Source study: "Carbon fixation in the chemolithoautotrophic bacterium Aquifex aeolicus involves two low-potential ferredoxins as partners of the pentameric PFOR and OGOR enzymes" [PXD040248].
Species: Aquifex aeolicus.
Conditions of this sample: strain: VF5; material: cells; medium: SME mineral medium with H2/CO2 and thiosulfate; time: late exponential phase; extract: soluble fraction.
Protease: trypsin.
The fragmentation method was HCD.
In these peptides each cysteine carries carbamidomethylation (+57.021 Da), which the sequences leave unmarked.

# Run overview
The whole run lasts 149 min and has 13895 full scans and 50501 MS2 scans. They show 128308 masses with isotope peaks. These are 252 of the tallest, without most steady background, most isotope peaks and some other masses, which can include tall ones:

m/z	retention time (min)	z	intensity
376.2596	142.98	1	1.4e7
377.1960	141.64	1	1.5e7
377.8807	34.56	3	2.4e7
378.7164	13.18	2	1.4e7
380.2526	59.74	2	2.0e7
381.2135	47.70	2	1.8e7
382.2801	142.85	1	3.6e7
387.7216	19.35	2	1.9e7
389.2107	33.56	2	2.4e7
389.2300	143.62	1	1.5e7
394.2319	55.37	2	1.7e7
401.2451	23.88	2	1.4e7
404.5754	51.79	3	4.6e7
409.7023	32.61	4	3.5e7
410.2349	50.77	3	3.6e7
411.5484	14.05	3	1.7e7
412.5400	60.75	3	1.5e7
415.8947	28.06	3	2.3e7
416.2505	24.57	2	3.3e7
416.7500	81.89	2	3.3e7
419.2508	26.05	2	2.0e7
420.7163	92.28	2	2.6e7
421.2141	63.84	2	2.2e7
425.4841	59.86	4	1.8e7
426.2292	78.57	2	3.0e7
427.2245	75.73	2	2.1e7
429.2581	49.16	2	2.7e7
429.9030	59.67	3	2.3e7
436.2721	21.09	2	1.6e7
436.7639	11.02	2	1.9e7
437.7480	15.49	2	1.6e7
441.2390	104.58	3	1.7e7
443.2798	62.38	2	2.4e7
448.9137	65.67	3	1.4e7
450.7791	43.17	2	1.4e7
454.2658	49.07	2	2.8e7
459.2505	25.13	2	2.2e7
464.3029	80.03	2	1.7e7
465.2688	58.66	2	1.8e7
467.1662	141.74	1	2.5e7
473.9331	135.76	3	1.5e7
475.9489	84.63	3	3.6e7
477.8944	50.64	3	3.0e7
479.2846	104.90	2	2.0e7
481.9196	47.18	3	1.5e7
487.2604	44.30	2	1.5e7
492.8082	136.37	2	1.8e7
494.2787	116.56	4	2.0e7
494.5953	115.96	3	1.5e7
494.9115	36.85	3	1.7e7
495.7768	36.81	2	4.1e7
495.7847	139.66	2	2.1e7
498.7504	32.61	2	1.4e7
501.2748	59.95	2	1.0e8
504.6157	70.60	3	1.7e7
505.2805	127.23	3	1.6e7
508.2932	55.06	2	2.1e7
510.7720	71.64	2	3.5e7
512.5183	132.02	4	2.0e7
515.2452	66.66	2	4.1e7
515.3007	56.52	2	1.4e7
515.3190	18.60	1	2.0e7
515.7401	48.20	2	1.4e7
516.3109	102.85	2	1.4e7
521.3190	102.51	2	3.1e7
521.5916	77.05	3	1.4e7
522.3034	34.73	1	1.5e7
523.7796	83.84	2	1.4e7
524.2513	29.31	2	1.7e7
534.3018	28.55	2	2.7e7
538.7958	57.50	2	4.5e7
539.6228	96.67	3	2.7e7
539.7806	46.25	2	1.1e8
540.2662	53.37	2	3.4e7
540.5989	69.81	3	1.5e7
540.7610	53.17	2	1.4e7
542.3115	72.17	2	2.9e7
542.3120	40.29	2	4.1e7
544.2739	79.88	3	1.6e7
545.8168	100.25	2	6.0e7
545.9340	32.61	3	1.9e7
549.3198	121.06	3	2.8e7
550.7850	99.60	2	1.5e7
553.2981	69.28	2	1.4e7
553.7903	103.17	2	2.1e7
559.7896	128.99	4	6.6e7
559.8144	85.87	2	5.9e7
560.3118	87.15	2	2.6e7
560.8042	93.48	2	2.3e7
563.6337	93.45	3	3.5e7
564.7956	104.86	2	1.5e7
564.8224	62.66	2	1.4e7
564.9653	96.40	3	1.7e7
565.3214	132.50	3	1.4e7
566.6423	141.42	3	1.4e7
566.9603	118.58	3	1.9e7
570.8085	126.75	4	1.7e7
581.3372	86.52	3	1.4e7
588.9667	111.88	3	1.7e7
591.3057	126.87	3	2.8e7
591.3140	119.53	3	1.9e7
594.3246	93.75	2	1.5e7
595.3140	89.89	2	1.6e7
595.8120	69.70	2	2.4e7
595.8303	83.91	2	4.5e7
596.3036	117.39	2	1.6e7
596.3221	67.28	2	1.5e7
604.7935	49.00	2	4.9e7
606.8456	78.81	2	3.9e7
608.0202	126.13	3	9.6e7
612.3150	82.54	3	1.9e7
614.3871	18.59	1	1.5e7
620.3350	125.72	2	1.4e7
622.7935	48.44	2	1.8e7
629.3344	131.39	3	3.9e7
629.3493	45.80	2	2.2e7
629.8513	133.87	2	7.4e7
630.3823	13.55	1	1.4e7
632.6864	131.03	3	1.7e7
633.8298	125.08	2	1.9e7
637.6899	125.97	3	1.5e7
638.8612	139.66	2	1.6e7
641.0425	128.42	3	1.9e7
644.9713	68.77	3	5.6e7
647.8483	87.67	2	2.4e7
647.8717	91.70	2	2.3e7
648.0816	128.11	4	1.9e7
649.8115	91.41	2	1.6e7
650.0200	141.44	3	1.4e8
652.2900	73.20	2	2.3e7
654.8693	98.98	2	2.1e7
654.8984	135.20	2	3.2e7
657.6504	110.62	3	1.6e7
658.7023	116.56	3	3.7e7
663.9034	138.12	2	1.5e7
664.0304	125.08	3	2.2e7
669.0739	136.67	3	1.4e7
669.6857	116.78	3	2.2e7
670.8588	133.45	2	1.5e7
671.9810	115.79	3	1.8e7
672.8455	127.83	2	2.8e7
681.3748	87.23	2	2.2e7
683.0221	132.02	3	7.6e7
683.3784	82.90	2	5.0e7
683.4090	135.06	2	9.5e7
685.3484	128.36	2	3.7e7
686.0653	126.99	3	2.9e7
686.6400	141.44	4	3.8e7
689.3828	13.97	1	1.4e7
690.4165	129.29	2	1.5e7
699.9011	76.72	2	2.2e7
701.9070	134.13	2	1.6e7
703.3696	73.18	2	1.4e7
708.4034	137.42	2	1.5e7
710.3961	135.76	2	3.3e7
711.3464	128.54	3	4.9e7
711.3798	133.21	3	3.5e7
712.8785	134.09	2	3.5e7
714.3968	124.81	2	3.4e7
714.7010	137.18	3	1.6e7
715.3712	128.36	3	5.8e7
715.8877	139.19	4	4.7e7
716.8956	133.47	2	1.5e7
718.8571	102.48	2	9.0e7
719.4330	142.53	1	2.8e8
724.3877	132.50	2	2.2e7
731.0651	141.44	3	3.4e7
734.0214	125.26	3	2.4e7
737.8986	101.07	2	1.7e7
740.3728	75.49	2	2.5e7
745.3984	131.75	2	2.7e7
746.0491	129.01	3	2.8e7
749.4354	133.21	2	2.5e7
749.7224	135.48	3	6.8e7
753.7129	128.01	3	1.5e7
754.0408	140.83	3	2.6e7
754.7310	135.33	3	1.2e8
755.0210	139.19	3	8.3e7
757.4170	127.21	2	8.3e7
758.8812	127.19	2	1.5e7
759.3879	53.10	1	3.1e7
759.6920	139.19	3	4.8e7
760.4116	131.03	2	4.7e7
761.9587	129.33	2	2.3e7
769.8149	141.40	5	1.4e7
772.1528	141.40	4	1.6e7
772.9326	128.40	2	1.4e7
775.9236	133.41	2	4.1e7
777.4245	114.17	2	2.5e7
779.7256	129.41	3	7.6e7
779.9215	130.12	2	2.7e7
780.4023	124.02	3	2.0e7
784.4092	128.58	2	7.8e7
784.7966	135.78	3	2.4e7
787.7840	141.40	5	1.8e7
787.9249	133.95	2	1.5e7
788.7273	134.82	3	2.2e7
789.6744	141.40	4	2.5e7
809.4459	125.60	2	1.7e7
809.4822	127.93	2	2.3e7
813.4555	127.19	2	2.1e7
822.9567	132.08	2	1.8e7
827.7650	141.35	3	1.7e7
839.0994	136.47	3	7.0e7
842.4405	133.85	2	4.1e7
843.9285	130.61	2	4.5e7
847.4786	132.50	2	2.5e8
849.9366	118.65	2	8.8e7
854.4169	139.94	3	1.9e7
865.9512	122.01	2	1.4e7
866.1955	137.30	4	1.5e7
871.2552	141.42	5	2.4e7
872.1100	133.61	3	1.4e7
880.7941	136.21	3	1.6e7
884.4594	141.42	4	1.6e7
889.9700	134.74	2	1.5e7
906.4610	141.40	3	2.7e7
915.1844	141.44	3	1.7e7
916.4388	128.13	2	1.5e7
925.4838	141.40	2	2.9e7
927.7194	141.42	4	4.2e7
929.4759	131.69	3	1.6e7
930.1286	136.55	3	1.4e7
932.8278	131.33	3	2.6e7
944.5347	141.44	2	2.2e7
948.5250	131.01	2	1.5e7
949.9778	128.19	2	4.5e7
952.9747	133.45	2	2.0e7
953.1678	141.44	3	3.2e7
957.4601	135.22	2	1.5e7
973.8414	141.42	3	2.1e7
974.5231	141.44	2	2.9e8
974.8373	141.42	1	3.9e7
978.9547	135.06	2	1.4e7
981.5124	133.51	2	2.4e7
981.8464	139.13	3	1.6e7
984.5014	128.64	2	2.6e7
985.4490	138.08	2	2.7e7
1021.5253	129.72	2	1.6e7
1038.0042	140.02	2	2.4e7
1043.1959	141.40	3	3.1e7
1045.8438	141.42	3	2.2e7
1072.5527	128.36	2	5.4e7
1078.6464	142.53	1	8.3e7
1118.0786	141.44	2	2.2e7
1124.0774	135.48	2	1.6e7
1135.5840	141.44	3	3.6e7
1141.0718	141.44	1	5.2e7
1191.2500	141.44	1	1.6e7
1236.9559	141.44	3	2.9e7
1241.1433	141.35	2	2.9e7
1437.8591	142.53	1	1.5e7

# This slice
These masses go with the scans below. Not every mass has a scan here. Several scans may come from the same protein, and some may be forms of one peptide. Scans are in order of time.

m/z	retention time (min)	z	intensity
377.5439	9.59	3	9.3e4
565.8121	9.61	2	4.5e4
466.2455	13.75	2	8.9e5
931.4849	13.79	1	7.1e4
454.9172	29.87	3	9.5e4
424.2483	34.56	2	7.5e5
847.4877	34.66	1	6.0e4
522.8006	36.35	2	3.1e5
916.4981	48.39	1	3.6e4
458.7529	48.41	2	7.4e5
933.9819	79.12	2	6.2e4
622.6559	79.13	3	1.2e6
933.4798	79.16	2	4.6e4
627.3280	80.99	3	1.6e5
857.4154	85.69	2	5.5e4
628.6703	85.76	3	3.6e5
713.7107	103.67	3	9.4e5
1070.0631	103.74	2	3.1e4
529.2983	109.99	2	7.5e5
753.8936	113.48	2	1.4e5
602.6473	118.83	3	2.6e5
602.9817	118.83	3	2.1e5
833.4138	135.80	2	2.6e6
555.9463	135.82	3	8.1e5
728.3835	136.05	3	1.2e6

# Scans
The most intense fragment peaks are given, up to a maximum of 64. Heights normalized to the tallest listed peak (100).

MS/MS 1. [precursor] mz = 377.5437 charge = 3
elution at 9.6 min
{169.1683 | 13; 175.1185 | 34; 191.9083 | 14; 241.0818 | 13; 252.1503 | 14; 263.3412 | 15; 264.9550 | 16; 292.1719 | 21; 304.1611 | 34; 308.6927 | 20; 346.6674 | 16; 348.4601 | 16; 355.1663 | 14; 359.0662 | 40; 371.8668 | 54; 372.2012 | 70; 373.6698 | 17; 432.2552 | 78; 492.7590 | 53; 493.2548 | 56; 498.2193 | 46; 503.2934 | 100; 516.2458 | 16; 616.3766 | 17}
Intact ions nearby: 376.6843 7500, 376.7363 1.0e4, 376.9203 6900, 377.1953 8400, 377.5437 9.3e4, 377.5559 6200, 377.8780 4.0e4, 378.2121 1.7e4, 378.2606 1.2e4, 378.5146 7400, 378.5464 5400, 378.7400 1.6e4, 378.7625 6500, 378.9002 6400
Sequence: KQEEIAKER
Confidence in the match: very high, 99%
Assignments:
mz,ion
503.2934,y4
432.2552,y3
372.2012,precursor-17(3+)+i
493.2548,y8-17(2+)
371.8668,precursor-17(3+)
492.7590,y8-18(2+)
498.2193,b4-17
175.1185,y1
304.1611,y2
308.6927,y5(2+)
616.3766,y5
252.1503,y4(2+)

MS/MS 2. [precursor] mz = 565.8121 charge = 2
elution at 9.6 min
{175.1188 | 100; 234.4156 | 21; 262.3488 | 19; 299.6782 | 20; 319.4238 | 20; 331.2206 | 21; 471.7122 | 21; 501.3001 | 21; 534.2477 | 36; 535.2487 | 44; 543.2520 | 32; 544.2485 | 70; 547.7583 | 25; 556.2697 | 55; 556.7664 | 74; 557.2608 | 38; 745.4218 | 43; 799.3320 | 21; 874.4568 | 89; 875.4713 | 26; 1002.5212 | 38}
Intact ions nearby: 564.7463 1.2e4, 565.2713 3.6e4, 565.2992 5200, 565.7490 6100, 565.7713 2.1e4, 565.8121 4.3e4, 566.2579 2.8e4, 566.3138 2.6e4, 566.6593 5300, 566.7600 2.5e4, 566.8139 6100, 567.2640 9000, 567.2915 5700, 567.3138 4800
Sequence: KQEEIAKER
Confidence in the match: very high, 99%
Assignments:
mz,ion
175.1188,y1
874.4568,y7
745.4218,y6
1002.5212,y8

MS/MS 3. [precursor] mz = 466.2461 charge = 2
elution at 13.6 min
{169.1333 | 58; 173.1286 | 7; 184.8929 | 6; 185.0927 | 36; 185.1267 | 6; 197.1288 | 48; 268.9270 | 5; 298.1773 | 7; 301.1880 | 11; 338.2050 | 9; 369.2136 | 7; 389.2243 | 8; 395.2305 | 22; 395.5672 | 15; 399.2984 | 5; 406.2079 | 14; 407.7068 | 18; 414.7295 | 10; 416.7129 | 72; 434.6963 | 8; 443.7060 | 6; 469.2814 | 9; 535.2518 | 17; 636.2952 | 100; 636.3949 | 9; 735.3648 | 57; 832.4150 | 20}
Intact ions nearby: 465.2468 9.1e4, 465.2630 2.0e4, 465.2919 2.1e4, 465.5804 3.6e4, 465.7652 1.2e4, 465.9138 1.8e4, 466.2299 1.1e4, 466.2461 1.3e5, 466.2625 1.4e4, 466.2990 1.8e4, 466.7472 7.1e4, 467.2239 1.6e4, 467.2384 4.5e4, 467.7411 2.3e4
Sequence: VPVTESSGR
Confidence in the match: very high, 99%
Assignments:
mz,ion
636.2952,y6
416.7129,y8(2+)
169.1333,a2
735.3648,y7
197.1288,b2
832.4150,y8
407.7068,y8-18(2+)
535.2518,y5
406.2079,y4
298.1773,int PVT

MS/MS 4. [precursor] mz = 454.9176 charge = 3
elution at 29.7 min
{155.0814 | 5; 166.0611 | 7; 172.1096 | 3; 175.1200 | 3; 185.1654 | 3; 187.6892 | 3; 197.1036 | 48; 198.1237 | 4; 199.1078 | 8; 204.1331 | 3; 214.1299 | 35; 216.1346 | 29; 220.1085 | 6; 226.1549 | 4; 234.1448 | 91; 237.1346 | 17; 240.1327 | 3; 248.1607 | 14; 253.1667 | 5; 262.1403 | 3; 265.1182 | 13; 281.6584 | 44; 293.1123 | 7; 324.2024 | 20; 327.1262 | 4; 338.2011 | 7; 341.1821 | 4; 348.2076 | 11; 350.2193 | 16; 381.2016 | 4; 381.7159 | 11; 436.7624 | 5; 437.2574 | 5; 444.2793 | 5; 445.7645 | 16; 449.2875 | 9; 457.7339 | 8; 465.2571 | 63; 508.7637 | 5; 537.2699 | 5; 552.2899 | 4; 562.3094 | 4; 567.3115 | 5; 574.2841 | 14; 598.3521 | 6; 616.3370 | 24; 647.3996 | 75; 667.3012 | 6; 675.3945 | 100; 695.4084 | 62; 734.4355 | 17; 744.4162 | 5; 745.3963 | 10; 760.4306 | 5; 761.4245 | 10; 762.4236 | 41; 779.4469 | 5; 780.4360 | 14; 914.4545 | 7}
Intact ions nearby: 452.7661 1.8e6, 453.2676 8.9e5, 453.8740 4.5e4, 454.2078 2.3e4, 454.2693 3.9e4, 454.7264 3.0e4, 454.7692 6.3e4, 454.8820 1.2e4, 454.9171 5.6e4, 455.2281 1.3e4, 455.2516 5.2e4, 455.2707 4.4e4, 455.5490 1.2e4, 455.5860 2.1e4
Sequence: VHLVPKDPNDTK
Confidence in the match: moderate, 70%
Assignments:
mz,ion
237.1346,b2
350.2193,b3
248.1607,y2
574.2841,y5
449.2875,b4
457.7339,y8(2+)
914.4545,y8

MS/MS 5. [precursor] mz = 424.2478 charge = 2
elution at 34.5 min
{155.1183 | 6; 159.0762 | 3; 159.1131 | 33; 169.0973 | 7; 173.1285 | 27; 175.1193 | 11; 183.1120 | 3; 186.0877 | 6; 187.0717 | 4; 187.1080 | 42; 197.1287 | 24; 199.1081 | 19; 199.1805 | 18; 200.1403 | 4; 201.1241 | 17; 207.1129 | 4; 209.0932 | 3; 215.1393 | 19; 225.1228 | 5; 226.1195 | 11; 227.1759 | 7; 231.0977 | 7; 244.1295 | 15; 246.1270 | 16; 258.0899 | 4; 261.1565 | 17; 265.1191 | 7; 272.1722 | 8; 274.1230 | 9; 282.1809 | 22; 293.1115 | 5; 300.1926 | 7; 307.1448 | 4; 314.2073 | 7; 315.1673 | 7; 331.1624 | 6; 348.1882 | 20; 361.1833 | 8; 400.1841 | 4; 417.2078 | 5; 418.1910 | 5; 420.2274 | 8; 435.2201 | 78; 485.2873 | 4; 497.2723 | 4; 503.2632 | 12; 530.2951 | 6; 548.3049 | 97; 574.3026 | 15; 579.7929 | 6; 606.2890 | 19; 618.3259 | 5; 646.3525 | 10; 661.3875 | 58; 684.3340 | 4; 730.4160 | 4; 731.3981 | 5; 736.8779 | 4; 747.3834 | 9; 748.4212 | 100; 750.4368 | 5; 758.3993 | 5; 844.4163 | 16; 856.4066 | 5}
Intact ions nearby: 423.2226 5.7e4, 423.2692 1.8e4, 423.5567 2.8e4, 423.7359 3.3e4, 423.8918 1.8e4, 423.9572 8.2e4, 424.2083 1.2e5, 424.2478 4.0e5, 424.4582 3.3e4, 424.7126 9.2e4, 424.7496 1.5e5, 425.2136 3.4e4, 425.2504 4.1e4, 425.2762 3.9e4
Sequence: VSILSSNK
Confidence in the match: very high, 99%
Assignments:
mz,ion
748.4212,y7
548.3049,y5
435.2201,y4
661.3875,y6
187.1080,b2
159.1131,a2
173.1285,int SI-28
282.1809,b3-18
348.1882,y3
199.1805,int IL-28
201.1241,int SI
261.1565,y2
244.1295,y2-17
300.1926,b3
169.0973,b2-18
227.1759,int IL
314.2073,int SIL
530.2951,y5-18
331.1624,y3-17
417.2078,y4-18
731.3981,y7-17
418.1910,y4-17
730.4160,y7-18
183.1120,int SI-18

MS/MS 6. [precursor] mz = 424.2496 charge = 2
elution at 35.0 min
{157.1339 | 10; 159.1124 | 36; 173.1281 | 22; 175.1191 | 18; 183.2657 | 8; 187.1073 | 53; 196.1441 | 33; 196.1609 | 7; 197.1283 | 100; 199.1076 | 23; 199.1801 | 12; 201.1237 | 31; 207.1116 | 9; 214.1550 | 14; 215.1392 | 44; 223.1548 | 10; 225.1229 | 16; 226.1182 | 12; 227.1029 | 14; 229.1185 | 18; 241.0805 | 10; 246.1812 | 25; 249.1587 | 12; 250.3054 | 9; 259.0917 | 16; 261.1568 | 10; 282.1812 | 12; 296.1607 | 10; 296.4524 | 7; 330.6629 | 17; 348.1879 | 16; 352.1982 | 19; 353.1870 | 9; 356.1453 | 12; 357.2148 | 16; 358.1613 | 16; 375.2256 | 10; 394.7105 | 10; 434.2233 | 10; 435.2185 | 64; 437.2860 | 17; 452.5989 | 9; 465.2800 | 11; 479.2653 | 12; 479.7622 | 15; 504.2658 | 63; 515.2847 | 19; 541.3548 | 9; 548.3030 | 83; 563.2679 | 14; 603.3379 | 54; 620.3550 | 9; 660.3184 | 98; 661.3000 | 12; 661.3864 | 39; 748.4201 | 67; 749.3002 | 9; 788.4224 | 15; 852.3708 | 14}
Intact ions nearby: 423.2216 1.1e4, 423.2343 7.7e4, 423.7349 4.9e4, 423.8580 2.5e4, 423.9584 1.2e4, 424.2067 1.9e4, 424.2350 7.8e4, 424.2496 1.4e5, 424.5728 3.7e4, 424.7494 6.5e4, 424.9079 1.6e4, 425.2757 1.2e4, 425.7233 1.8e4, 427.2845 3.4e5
The same precursor as scan 5 and at about the same time. The peaks in common include scan 5's b2, y2, y3, y4, y5, y6 and y7.
Sequence: VSILSSNK
Confidence in the match: very high, 99%
Assignments:
mz,ion
548.3030,y5
748.4201,y7
435.2185,y4
187.1073,b2
661.3864,y6
159.1124,a2
348.1879,y3
282.1812,b3-18
261.1568,y2

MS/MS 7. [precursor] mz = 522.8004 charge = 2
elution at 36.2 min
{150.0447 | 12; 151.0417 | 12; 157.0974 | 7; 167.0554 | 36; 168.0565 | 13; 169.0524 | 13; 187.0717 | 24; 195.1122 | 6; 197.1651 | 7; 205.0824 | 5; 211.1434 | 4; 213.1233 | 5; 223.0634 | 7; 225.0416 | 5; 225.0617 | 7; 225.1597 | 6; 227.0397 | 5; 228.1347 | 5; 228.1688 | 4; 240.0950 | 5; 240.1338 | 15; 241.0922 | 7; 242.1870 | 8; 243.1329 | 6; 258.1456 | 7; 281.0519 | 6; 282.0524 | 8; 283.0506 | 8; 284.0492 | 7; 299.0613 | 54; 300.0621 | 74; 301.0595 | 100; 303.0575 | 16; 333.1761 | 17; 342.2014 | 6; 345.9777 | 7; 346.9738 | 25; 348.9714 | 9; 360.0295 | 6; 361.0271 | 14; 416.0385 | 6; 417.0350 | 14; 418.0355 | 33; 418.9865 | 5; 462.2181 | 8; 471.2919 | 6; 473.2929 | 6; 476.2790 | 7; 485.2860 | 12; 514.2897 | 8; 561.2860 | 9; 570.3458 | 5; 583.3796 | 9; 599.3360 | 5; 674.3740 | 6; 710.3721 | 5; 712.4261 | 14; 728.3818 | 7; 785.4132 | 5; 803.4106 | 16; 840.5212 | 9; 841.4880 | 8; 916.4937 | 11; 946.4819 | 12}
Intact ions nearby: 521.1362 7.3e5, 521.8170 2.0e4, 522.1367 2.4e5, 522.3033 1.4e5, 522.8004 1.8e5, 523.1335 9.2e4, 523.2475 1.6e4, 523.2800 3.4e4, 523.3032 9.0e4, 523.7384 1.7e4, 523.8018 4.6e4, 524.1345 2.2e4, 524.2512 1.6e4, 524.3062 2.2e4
Sequence: KLELVEKEG
Confidence in the match: very high, 99%
Assignments:
mz,ion
187.0717,y2-18
333.1761,y3
803.4106,y7
712.4261,b6
485.2860,b8(2+)
916.4937,y8
583.3796,b5
561.2860,y5
840.5212,b7
242.1870,b2
514.2897,precursor-17(2+)
462.2181,y4
476.2790,b8-18(2+)
225.1597,b2-17
342.2014,int ELV
674.3740,y6
205.0824,y2
785.4132,y7-18

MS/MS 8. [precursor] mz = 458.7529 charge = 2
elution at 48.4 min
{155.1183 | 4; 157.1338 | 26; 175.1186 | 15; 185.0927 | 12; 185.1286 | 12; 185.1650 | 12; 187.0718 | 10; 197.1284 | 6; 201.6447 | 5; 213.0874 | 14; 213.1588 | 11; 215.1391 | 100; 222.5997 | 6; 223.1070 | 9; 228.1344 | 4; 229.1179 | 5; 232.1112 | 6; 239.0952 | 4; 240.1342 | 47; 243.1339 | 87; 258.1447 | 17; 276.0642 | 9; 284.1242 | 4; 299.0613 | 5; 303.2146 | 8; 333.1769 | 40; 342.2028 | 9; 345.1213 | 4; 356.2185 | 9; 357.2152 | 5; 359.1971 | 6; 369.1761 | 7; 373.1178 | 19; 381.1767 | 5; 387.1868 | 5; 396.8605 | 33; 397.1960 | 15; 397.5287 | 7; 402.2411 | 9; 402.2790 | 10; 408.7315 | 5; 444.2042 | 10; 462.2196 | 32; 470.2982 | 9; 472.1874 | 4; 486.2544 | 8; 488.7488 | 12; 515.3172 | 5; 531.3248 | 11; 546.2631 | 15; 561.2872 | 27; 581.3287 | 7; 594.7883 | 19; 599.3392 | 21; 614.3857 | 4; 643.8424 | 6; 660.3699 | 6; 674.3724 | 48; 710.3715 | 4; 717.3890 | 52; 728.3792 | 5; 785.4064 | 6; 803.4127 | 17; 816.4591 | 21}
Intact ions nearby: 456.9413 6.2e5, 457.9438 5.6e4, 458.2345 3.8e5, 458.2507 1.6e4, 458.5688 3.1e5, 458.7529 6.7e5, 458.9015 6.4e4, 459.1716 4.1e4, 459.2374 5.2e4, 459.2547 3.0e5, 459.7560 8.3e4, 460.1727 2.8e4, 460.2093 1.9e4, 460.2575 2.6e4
Compared with scan 7, the neutral mass is about 128.09 Da lighter. The peaks in common include scan 7's y3, y4, y5, y6 and y7.
Sequence: LELVEKEG
Confidence in the match: very high, 99%
Assignments:
mz,ion
215.1391,a2
243.1339,b2
674.3724,y6
333.1769,y3
462.2196,y4
561.2872,y5
803.4127,y7
187.0718,y2-18
444.2042,y4-18
342.2028,int ELV
470.2982,int LVEK
356.2185,b3
486.2544,int VEKE
369.1761,int EKE-18
785.4064,y7-18
357.2152,int VEK
387.1868,int EKE
Probably co-isolated: LAPDCVGEEVKR, charge 3, m/z 458.23; its peaks: y1 175.1186, b2 185.1286, y2 303.2146, y3 402.2790, y4 531.3248, y5 660.3699, y6 717.3890, y7 816.4591

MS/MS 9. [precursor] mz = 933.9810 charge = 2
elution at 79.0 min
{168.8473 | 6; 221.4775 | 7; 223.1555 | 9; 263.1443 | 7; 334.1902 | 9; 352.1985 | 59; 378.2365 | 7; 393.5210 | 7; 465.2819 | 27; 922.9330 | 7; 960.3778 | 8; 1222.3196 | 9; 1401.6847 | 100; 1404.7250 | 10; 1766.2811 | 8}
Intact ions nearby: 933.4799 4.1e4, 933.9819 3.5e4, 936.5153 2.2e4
Sequence: ITHIPTGIVVQCQDER as its M+1 isotope
Confidence in the match: low, 60%
Assignments:
mz,ion
1401.6847,y12
352.1985,b3
465.2819,b4
334.1902,b3-18

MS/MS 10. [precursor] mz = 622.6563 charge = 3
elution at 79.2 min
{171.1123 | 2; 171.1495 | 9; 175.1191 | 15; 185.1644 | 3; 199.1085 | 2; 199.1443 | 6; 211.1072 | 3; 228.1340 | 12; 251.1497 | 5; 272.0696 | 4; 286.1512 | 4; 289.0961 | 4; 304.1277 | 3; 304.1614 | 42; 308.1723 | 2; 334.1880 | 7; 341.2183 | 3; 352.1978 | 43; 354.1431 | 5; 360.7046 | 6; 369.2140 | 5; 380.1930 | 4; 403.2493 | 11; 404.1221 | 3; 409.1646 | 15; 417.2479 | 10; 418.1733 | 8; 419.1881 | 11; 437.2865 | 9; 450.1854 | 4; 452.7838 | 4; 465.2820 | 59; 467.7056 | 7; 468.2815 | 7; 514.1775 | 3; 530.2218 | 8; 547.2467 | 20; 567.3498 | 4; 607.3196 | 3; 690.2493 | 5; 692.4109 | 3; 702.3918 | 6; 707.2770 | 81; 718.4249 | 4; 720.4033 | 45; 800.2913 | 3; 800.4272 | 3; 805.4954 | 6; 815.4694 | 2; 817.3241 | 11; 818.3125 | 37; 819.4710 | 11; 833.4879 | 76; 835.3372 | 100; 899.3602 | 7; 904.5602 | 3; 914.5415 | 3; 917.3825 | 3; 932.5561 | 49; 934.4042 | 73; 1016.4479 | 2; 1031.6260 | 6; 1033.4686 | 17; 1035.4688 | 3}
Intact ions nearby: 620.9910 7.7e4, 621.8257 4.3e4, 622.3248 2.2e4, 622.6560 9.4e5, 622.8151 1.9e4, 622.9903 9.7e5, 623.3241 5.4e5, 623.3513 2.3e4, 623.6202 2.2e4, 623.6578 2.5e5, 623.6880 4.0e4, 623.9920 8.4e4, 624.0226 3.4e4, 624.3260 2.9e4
Sequence: ITHIPTGIVVQCQDER
Confidence in the match: very high, 99%
Assignments:
mz,ion
835.3372,y6
707.2770,y5
833.4879,b8
934.4042,y7
465.2820,b4
932.5561,b9
720.4033,b7
352.1978,b3
304.1614,y2
818.3125,y6-17
547.2467,y4
1033.4686,y8
409.1646,y6-18(2+)
175.1191,y1
228.1340,int VQ
817.3241,y6-18
419.1881,y3
417.2479,b8(2+)
171.1495,int VV-28
437.2865,a4
418.1733,y6(2+)
530.2218,y4-17
467.7056,y7(2+)
334.1880,b3-18
468.2815,int PTGIV
805.4954,a8
199.1443,int VV
702.3918,b7-18
1031.6260,b10
360.7046,b7(2+)
251.1497,int HI
690.2493,y5-17
354.1431,y5(2+)
369.2140,int IPTG
289.0961,int QC
567.3498,int PTGIVV
286.1512,y2-18
692.4109,a7
404.1221,int CQD
904.5602,a9
917.3825,y7-17
914.5415,b9-18
1016.4479,y8-17
171.1123,int GI
815.4694,b8-18
199.1085,int PT

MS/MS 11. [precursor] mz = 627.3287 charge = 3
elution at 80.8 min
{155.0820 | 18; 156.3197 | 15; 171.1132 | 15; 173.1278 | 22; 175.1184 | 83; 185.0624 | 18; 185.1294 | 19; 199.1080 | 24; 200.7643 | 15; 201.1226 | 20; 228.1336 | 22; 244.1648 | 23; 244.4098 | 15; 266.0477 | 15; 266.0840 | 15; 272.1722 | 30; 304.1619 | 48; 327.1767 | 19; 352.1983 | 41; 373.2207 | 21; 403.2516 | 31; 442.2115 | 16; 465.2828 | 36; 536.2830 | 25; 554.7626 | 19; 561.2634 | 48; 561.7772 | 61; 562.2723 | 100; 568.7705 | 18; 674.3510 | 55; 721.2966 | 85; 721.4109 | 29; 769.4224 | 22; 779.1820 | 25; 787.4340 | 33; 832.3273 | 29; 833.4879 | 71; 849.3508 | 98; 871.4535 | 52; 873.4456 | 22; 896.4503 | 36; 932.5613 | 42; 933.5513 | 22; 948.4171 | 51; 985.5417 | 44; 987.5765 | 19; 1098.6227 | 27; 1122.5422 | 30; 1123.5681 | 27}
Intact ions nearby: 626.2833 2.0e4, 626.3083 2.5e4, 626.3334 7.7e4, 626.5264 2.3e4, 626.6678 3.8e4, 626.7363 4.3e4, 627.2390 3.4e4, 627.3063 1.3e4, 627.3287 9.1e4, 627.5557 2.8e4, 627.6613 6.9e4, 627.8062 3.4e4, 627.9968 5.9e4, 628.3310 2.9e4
Sequence: unassigned

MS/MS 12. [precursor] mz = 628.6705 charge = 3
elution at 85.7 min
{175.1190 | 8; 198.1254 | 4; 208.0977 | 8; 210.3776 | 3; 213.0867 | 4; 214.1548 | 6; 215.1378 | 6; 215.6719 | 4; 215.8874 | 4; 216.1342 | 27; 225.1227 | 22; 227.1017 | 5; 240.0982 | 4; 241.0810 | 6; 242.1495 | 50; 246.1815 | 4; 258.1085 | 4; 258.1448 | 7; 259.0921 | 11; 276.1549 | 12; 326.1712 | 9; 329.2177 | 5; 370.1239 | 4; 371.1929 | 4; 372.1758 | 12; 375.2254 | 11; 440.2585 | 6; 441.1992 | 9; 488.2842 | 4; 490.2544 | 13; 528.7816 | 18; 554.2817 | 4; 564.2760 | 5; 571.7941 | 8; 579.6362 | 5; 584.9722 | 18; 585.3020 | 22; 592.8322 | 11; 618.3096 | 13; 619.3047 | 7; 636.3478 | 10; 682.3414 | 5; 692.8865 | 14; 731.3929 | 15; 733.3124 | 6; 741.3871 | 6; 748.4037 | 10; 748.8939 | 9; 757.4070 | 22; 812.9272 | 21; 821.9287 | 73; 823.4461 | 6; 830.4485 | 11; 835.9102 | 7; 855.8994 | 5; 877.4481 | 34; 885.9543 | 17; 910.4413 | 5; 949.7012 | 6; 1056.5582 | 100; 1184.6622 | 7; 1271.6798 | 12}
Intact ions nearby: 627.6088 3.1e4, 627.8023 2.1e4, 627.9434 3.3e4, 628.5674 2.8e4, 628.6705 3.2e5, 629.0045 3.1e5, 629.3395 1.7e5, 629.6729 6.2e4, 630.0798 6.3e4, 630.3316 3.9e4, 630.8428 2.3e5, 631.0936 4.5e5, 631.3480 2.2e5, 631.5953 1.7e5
Sequence: LQEELSKPEVIQDVEK
Confidence in the match: very high, 99%
Assignments:
mz,ion
1056.5582,y9
821.9287,y14(2+)
242.1495,b2
877.4481,y15-17(2+)
216.1342,int SK
757.4070,y13(2+)
225.1227,b2-17
812.9272,y14-18(2+)
528.7816,y9(2+)
885.9543,y15(2+)
731.3929,y6
692.8865,y12(2+)
618.3096,y5
490.2544,y4
276.1549,y2
1271.6798,y11
372.1758,int EEL
259.0921,int EE
375.2254,y3
592.8322,y10(2+)
636.3478,y11(2+)
748.4037,y13-18(2+)
748.8939,y13-17(2+)
326.1712,int PEV
1184.6622,y10
258.1448,y2-18
214.1548,a2
241.0810,int EE-18
329.2177,int LSK
682.3414,b6-18
227.1017,int PE
240.0982,int QE-18
258.1085,int QE
371.1929,b3
198.1254,int SK-18

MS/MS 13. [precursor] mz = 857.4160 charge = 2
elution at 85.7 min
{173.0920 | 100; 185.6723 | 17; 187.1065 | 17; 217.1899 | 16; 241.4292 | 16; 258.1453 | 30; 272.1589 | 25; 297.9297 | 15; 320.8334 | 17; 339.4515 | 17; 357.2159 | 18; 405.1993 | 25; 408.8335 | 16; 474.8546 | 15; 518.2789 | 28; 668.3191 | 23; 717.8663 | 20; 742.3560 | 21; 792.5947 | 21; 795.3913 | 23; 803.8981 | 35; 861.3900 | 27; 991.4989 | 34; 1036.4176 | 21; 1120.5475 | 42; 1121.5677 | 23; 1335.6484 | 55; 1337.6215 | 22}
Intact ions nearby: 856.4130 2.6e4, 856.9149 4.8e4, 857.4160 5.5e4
Sequence: unknown

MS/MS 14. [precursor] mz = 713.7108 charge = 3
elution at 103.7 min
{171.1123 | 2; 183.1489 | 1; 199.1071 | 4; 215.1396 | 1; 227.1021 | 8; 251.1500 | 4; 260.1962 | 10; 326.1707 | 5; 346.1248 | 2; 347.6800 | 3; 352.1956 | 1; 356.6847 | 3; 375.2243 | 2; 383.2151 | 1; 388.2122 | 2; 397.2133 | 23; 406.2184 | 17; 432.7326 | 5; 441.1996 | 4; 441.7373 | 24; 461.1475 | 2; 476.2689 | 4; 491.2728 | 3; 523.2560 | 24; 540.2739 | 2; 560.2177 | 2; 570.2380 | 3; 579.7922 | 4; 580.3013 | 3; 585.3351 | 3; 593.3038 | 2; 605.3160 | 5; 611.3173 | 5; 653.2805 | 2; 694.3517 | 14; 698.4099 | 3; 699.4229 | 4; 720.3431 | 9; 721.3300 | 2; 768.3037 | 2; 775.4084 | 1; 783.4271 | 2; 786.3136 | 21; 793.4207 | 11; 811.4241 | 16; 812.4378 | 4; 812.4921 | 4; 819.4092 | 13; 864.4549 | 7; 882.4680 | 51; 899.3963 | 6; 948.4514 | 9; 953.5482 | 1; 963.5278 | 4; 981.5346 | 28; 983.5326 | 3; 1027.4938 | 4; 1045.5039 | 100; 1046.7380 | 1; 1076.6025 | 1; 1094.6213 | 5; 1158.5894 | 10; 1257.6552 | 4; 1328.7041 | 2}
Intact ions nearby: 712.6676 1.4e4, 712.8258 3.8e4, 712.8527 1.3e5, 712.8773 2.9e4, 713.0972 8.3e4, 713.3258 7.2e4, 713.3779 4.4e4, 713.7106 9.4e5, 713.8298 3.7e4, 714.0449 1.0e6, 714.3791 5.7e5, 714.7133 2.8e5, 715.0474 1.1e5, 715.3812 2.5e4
Sequence: IHTSTATVAVLPEVDETDIK
Confidence in the match: very high, 99%
Assignments:
mz,ion
1045.5039,y9
882.4680,b9
981.5346,b10
523.2560,y9(2+)
441.7373,b9(2+)
397.2133,b8-18(2+)
406.2184,b8(2+)
811.4241,b8
694.3517,b7-18
819.4092,y7
793.4207,b8-18
260.1962,y2
1158.5894,y10
948.4514,y8
720.3431,y6
227.1021,int PE
864.4549,b9-18
605.3160,y5
432.7326,b9-18(2+)
1094.6213,b11
611.3173,b6
326.1707,int PEV
441.1996,int PEVD
963.5278,b10-18
251.1500,b2
476.2689,y4
579.7922,y10(2+)
199.1071,int PE-28
1257.6552,y11
1027.4938,y9-18
491.2728,b10(2+)
570.2380,int PEVDE
356.6847,b7(2+)
347.6800,b7-18(2+)
171.1123,int VA
461.1475,int DETD
1328.7041,y12
375.2243,y3
346.1248,int DET
593.3038,b6-18
540.2739,b5
352.1956,b3
1076.6025,b11-18

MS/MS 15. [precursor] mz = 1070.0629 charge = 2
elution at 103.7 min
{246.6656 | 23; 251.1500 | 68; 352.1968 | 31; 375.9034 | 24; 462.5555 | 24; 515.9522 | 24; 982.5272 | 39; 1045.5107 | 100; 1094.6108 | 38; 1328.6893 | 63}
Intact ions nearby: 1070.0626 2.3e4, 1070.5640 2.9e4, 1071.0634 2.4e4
The same neutral mass as scan 14, in a different charge state and at about the same time. Recurring here: scan 14's b2, b3, b11, y9 and y12.
Sequence: IHTSTATVAVLPEVDETDIK
Confidence in the match: low, 60%
Assignments:
mz,ion
1045.5107,y9
251.1500,b2
1328.6893,y12
1094.6108,b11
352.1968,b3

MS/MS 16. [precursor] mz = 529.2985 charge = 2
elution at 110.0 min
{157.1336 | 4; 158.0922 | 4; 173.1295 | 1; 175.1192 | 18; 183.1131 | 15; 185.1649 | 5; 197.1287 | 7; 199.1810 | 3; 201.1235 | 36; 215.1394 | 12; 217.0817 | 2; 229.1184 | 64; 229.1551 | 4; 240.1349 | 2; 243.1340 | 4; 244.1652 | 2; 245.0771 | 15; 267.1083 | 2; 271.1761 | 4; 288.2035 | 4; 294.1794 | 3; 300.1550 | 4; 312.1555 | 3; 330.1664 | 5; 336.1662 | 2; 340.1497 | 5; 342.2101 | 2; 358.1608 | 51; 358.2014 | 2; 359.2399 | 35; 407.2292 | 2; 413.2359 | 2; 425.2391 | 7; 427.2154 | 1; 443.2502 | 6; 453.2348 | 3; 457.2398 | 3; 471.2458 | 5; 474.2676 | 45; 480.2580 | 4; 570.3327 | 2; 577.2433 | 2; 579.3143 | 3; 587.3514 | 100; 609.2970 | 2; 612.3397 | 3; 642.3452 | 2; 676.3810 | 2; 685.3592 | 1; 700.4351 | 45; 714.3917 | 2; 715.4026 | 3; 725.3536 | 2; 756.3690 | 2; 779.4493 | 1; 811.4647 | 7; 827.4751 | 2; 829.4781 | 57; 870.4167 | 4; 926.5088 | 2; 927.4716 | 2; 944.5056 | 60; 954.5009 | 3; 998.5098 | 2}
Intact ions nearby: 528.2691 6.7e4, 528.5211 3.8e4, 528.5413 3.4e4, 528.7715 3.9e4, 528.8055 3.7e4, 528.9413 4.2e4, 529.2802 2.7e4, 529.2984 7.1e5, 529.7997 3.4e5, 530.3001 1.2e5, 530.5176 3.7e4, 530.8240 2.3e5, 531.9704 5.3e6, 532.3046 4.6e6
Sequence: LDEIIDALR
Confidence in the match: very high, 99%
Assignments:
mz,ion
587.3514,y5
229.1184,b2
944.5056,y8
829.4781,y7
358.1608,b3
700.4351,y6
474.2676,y4
201.1235,a2
359.2399,y3
175.1192,y1
245.0771,int DE
215.1394,int EI-28
811.4647,y7-18
443.2502,a4
471.2458,b4
340.1497,b3-18
330.1664,a3
271.1761,y2-17
288.2035,y2
243.1340,int EI
300.1550,int IDA
158.0922,y1-17
294.1794,y5(2+)
457.2398,y4-17
453.2348,b4-18
217.0817,int DE-28
342.2101,y3-17
927.4716,y8-17
Probably co-isolated: VIRNEEELEKNFESAFR, charge 4, m/z 528.27; its peaks: y4 480.2580, y5 609.2970, y6 756.3690, y7 870.4167, y8 998.5098

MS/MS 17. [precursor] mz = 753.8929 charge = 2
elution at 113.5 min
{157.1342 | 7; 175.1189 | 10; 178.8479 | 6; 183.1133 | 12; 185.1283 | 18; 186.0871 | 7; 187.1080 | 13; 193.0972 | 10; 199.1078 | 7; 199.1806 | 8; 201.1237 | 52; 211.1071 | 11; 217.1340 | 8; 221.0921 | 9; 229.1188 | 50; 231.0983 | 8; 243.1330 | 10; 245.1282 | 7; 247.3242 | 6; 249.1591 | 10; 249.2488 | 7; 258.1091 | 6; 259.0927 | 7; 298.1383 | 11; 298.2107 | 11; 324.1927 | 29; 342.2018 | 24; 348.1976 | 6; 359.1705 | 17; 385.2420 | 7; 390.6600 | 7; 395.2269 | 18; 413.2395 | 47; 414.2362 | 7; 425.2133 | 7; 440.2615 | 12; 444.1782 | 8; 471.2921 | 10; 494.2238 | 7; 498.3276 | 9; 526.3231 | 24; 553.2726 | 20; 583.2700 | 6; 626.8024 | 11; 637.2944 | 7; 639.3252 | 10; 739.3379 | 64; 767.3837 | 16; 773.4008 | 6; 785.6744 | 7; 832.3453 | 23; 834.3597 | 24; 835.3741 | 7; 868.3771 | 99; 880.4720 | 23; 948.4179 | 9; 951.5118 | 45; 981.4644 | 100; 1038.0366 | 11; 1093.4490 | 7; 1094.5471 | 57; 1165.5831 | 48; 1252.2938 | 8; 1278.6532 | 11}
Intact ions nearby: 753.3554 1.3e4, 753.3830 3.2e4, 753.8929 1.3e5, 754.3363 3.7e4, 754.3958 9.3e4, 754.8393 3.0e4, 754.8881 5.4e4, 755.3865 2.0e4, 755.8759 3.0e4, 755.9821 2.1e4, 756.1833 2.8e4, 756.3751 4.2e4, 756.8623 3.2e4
Sequence: EVIALIEGEGAYSR
Confidence in the match: very high, 99%
Assignments:
mz,ion
981.4644,y9
868.3771,y8
739.3379,y7
1094.5471,y10
201.1237,a2
229.1188,b2
1165.5831,y11
413.2395,b4
324.1927,b3-18
342.2018,b3
526.3231,b5
553.2726,y5
185.1283,int IA
395.2269,b4-18
298.2107,int IAL
211.1071,b2-18
243.1330,int IE
175.1189,y1
498.3276,a5
157.1342,int IA-28
385.2420,a4
425.2133,y3
258.1091,int EGA
Probably co-isolated: EEANIALQGMYLR, charge 2, m/z 754.38; its peaks: b2 259.0927, y5 639.3252, y6 767.3837, y7 880.4720, y8 951.5118

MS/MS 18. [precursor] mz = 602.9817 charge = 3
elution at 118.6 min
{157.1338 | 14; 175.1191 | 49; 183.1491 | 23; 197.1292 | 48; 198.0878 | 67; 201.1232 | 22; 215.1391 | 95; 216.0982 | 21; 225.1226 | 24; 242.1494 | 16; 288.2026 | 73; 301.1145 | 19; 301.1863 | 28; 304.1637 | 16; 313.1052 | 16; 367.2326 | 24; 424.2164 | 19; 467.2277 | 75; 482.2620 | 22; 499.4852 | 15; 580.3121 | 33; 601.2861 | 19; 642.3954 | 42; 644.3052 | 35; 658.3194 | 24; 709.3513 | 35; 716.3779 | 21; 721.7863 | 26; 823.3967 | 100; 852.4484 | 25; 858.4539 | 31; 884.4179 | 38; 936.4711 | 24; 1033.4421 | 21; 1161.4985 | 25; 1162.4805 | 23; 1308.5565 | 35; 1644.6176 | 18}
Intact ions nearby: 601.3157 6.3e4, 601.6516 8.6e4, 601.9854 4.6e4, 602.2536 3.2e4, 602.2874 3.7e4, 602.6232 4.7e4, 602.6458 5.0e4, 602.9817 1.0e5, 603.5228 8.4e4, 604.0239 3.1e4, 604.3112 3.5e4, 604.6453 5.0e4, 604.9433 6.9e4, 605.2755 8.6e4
Sequence: ELKELQEINELYER as its M+1 isotope
Confidence in the match: very high, 99%
Assignments:
mz,ion
823.3967,y6
215.1391,a2
467.2277,y3
175.1191,y1
709.3513,y5
580.3121,y4
852.4484,b7-18
936.4711,y7
225.1226,b2-18
482.2620,b4-18
304.1637,y2

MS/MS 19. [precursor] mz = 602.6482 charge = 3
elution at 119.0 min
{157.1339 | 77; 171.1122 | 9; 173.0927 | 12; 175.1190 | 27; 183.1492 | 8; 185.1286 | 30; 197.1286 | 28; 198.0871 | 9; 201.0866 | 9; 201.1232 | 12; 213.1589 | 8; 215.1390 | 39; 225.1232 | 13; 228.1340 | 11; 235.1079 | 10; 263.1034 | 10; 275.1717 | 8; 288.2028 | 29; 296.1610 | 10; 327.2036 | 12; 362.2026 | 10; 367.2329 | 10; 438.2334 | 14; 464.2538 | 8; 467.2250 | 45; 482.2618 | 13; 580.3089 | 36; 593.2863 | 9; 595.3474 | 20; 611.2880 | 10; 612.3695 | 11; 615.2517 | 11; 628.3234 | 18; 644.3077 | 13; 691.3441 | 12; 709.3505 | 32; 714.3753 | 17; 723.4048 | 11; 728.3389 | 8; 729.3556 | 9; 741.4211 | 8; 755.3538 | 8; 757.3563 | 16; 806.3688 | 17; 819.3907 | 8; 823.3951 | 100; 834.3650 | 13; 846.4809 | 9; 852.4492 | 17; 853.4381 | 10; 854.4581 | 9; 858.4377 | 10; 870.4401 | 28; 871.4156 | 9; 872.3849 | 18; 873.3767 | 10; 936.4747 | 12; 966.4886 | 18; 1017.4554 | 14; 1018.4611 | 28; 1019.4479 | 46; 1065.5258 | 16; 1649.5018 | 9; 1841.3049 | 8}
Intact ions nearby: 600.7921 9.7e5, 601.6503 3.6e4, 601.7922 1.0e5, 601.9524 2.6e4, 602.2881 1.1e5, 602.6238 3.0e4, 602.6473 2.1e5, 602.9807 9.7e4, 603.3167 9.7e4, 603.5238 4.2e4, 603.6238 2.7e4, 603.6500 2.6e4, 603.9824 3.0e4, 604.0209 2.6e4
Sequence: ELKELQEINELYER
Confidence in the match: very high, 99%
Assignments:
mz,ion
823.3951,y6
467.2250,y3
215.1390,a2
580.3089,y4
709.3505,y5
175.1190,y1
595.3474,b5-18
852.4492,b7-18
806.3688,y6-17
1065.5258,y8
482.2618,b4-18
225.1232,b2-18
691.3441,y5-18
936.4747,y7
228.1340,int IN
723.4048,b6-18
362.2026,b6-18(2+)
853.4381,b7-17
741.4211,b6

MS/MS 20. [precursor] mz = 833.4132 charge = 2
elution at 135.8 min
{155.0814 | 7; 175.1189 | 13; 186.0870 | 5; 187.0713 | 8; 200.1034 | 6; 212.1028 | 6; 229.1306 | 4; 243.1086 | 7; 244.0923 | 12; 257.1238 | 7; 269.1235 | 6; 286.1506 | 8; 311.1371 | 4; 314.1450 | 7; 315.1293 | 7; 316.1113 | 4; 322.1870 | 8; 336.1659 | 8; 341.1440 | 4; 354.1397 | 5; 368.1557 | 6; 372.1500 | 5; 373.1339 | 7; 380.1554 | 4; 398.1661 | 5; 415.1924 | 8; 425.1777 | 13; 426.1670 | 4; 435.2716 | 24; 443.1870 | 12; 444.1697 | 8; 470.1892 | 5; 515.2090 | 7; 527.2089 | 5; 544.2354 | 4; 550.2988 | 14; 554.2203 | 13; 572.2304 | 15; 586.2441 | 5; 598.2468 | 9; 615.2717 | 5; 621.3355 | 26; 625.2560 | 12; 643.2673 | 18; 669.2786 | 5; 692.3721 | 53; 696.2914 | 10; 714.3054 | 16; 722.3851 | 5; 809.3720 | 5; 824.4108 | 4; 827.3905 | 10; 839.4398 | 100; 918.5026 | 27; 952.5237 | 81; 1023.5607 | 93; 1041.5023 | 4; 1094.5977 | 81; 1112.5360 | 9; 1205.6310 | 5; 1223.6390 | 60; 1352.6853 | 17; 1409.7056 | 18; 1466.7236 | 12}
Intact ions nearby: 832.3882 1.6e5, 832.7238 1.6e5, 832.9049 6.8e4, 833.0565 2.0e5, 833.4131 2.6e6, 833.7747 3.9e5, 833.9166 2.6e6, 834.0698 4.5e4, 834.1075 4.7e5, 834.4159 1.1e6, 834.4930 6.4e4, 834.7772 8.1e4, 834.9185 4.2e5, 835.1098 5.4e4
Sequence: AGAGGEEAALFAADLFR
Confidence in the match: very high, 99%
Assignments:
mz,ion
839.4398,y7
1023.5607,y9
1094.5977,y10
952.5237,y8
1223.6390,y11
692.3721,y6
621.3355,y5
435.2716,y3
643.2673,b8
1409.7056,y13
1352.6853,y12
714.3054,b9
572.2304,b7
550.2988,y4
554.2203,b7-18
425.1777,b6-18
175.1189,y1
625.2560,b8-18
443.1870,b6
244.0923,int GGE
1466.7236,y14
696.2914,b9-18
827.3905,b10
286.1506,a5
322.1870,y2
187.0713,int GE
415.1924,a6
315.1293,int AGGE
257.1238,b4
314.1450,b5
243.1086,int GAGG
373.1339,int GGEE
200.1034,b3
1205.6310,y11-18
186.0870,int GAG
615.2717,a8
809.3720,b10-18
316.1113,int GEE
824.4108,precursor-18(2+)
229.1306,a4
544.2354,a7
Probably co-isolated: AYDQVIHDVALQNLPVTFAIDR, charge 3, m/z 833.44; its peaks: y6 722.3851, y8 918.5026, b9 1041.5023, b10 1112.5360

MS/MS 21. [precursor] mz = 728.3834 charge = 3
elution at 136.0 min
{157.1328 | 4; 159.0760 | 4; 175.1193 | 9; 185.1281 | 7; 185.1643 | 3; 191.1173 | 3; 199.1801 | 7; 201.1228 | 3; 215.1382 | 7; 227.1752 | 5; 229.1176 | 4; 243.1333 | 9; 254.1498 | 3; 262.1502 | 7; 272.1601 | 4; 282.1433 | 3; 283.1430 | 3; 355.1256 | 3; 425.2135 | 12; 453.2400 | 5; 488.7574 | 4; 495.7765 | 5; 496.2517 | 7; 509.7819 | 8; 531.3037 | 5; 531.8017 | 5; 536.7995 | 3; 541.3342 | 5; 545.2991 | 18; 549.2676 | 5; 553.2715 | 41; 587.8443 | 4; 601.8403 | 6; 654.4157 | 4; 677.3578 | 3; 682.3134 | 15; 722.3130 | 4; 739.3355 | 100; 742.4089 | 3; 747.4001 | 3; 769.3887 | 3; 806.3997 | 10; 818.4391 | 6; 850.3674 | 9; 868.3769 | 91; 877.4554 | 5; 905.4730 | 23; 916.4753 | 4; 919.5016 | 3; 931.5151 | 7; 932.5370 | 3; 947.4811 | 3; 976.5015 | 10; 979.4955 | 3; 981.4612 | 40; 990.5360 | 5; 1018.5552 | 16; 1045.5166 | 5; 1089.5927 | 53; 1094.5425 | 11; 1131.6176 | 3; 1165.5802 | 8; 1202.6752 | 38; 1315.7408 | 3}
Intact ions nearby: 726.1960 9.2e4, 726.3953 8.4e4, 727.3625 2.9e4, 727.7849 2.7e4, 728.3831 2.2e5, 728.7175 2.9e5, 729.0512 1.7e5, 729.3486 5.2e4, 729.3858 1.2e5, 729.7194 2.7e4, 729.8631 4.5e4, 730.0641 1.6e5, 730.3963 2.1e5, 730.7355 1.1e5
Against scan 17, the neutral mass is about 676.36 Da heavier. Recurring here: scan 17's y1, y3, y5, y7, y8, y9, y10 and y11. Shifted by that mass: that scan's b2 to 905.4730 (b9 here), b3 to 1018.5552 (b10 here), b4 to 1089.5927 (b11 here), b5 to 1202.6752 (b12 here).
Sequence: TGLGGYKEVIALIEGEGAYSR
Confidence in the match: very high, 99%
Assignments:
mz,ion
739.3355,y7
868.3769,y8
1089.5927,b11
553.2715,y5
981.4612,y9
1202.6752,b12
905.4730,b9
545.2991,b11(2+)
1018.5552,b10
682.3134,y6
425.2135,y3
1094.5425,y10
806.3997,b8
175.1193,y1
850.3674,y8-18
243.1333,int IE
509.7819,b10(2+)
1165.5802,y11
215.1382,int IE-28
199.1801,int LI-28
185.1281,int IA
496.2517,y4
262.1502,y2
601.8403,b12(2+)
227.1752,int LI
453.2400,b9(2+)
549.2676,b6
159.0760,b2
157.1328,int IA-28
722.3130,y7-17
272.1601,b3
229.1176,int EV
254.1498,b3-18
742.4089,b15-18(2+)
677.3578,b7
201.1228,int EV-28
947.4811,y18-18(2+)

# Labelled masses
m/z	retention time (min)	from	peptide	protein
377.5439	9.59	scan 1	KQEEIAKER	prfA
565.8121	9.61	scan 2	KQEEIAKER	prfA
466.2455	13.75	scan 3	VPVTESSGR	prfA
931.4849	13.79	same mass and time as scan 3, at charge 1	VPVTESSGR	prfA
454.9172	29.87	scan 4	VHLVPKDPNDTK (uncertain)	prfA, if the peptide is right
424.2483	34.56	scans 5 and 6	VSILSSNK	prfA
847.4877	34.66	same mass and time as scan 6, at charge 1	VSILSSNK	prfA
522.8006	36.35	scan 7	KLELVEKEG	prfA
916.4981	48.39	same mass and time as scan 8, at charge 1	LELVEKEG	prfA
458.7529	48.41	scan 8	LELVEKEG	prfA
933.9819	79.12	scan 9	ITHIPTGIVVQCQDER as its M+1 isotope (uncertain)	prfA, if the peptide is right
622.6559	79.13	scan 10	ITHIPTGIVVQCQDER	prfA
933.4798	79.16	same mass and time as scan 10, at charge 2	ITHIPTGIVVQCQDER	prfA
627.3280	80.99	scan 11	not assigned	-
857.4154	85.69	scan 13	not assigned	-
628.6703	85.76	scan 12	LQEELSKPEVIQDVEK	prfA
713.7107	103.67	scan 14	IHTSTATVAVLPEVDETDIK	prfA
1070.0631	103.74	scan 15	IHTSTATVAVLPEVDETDIK (uncertain)	prfA, if the peptide is right
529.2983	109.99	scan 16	LDEIIDALR	prfA
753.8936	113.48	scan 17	EVIALIEGEGAYSR	prfA
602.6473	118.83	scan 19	ELKELQEINELYER	prfA
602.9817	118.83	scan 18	ELKELQEINELYER as its M+1 isotope	prfA
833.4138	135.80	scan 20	AGAGGEEAALFAADLFR	prfA
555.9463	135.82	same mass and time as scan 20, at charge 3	AGAGGEEAALFAADLFR	prfA
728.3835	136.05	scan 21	TGLGGYKEVIALIEGEGAYSR	prfA

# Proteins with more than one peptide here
- Scans 1, 2, 3, 5, 6, 7, 8, 10, 12, 14, 16, 17, 18, 19, 20 and 21: 13 peptides of Peptide chain release factor 1 (prfA, O67032). These scans cover residues 20-35, 42-55, 120-136, 149-177, 190-218, 248-263, 288-296, 339-347 and 354-362 of its 362 residues. Scans 4, 9 and 15 may belong here too.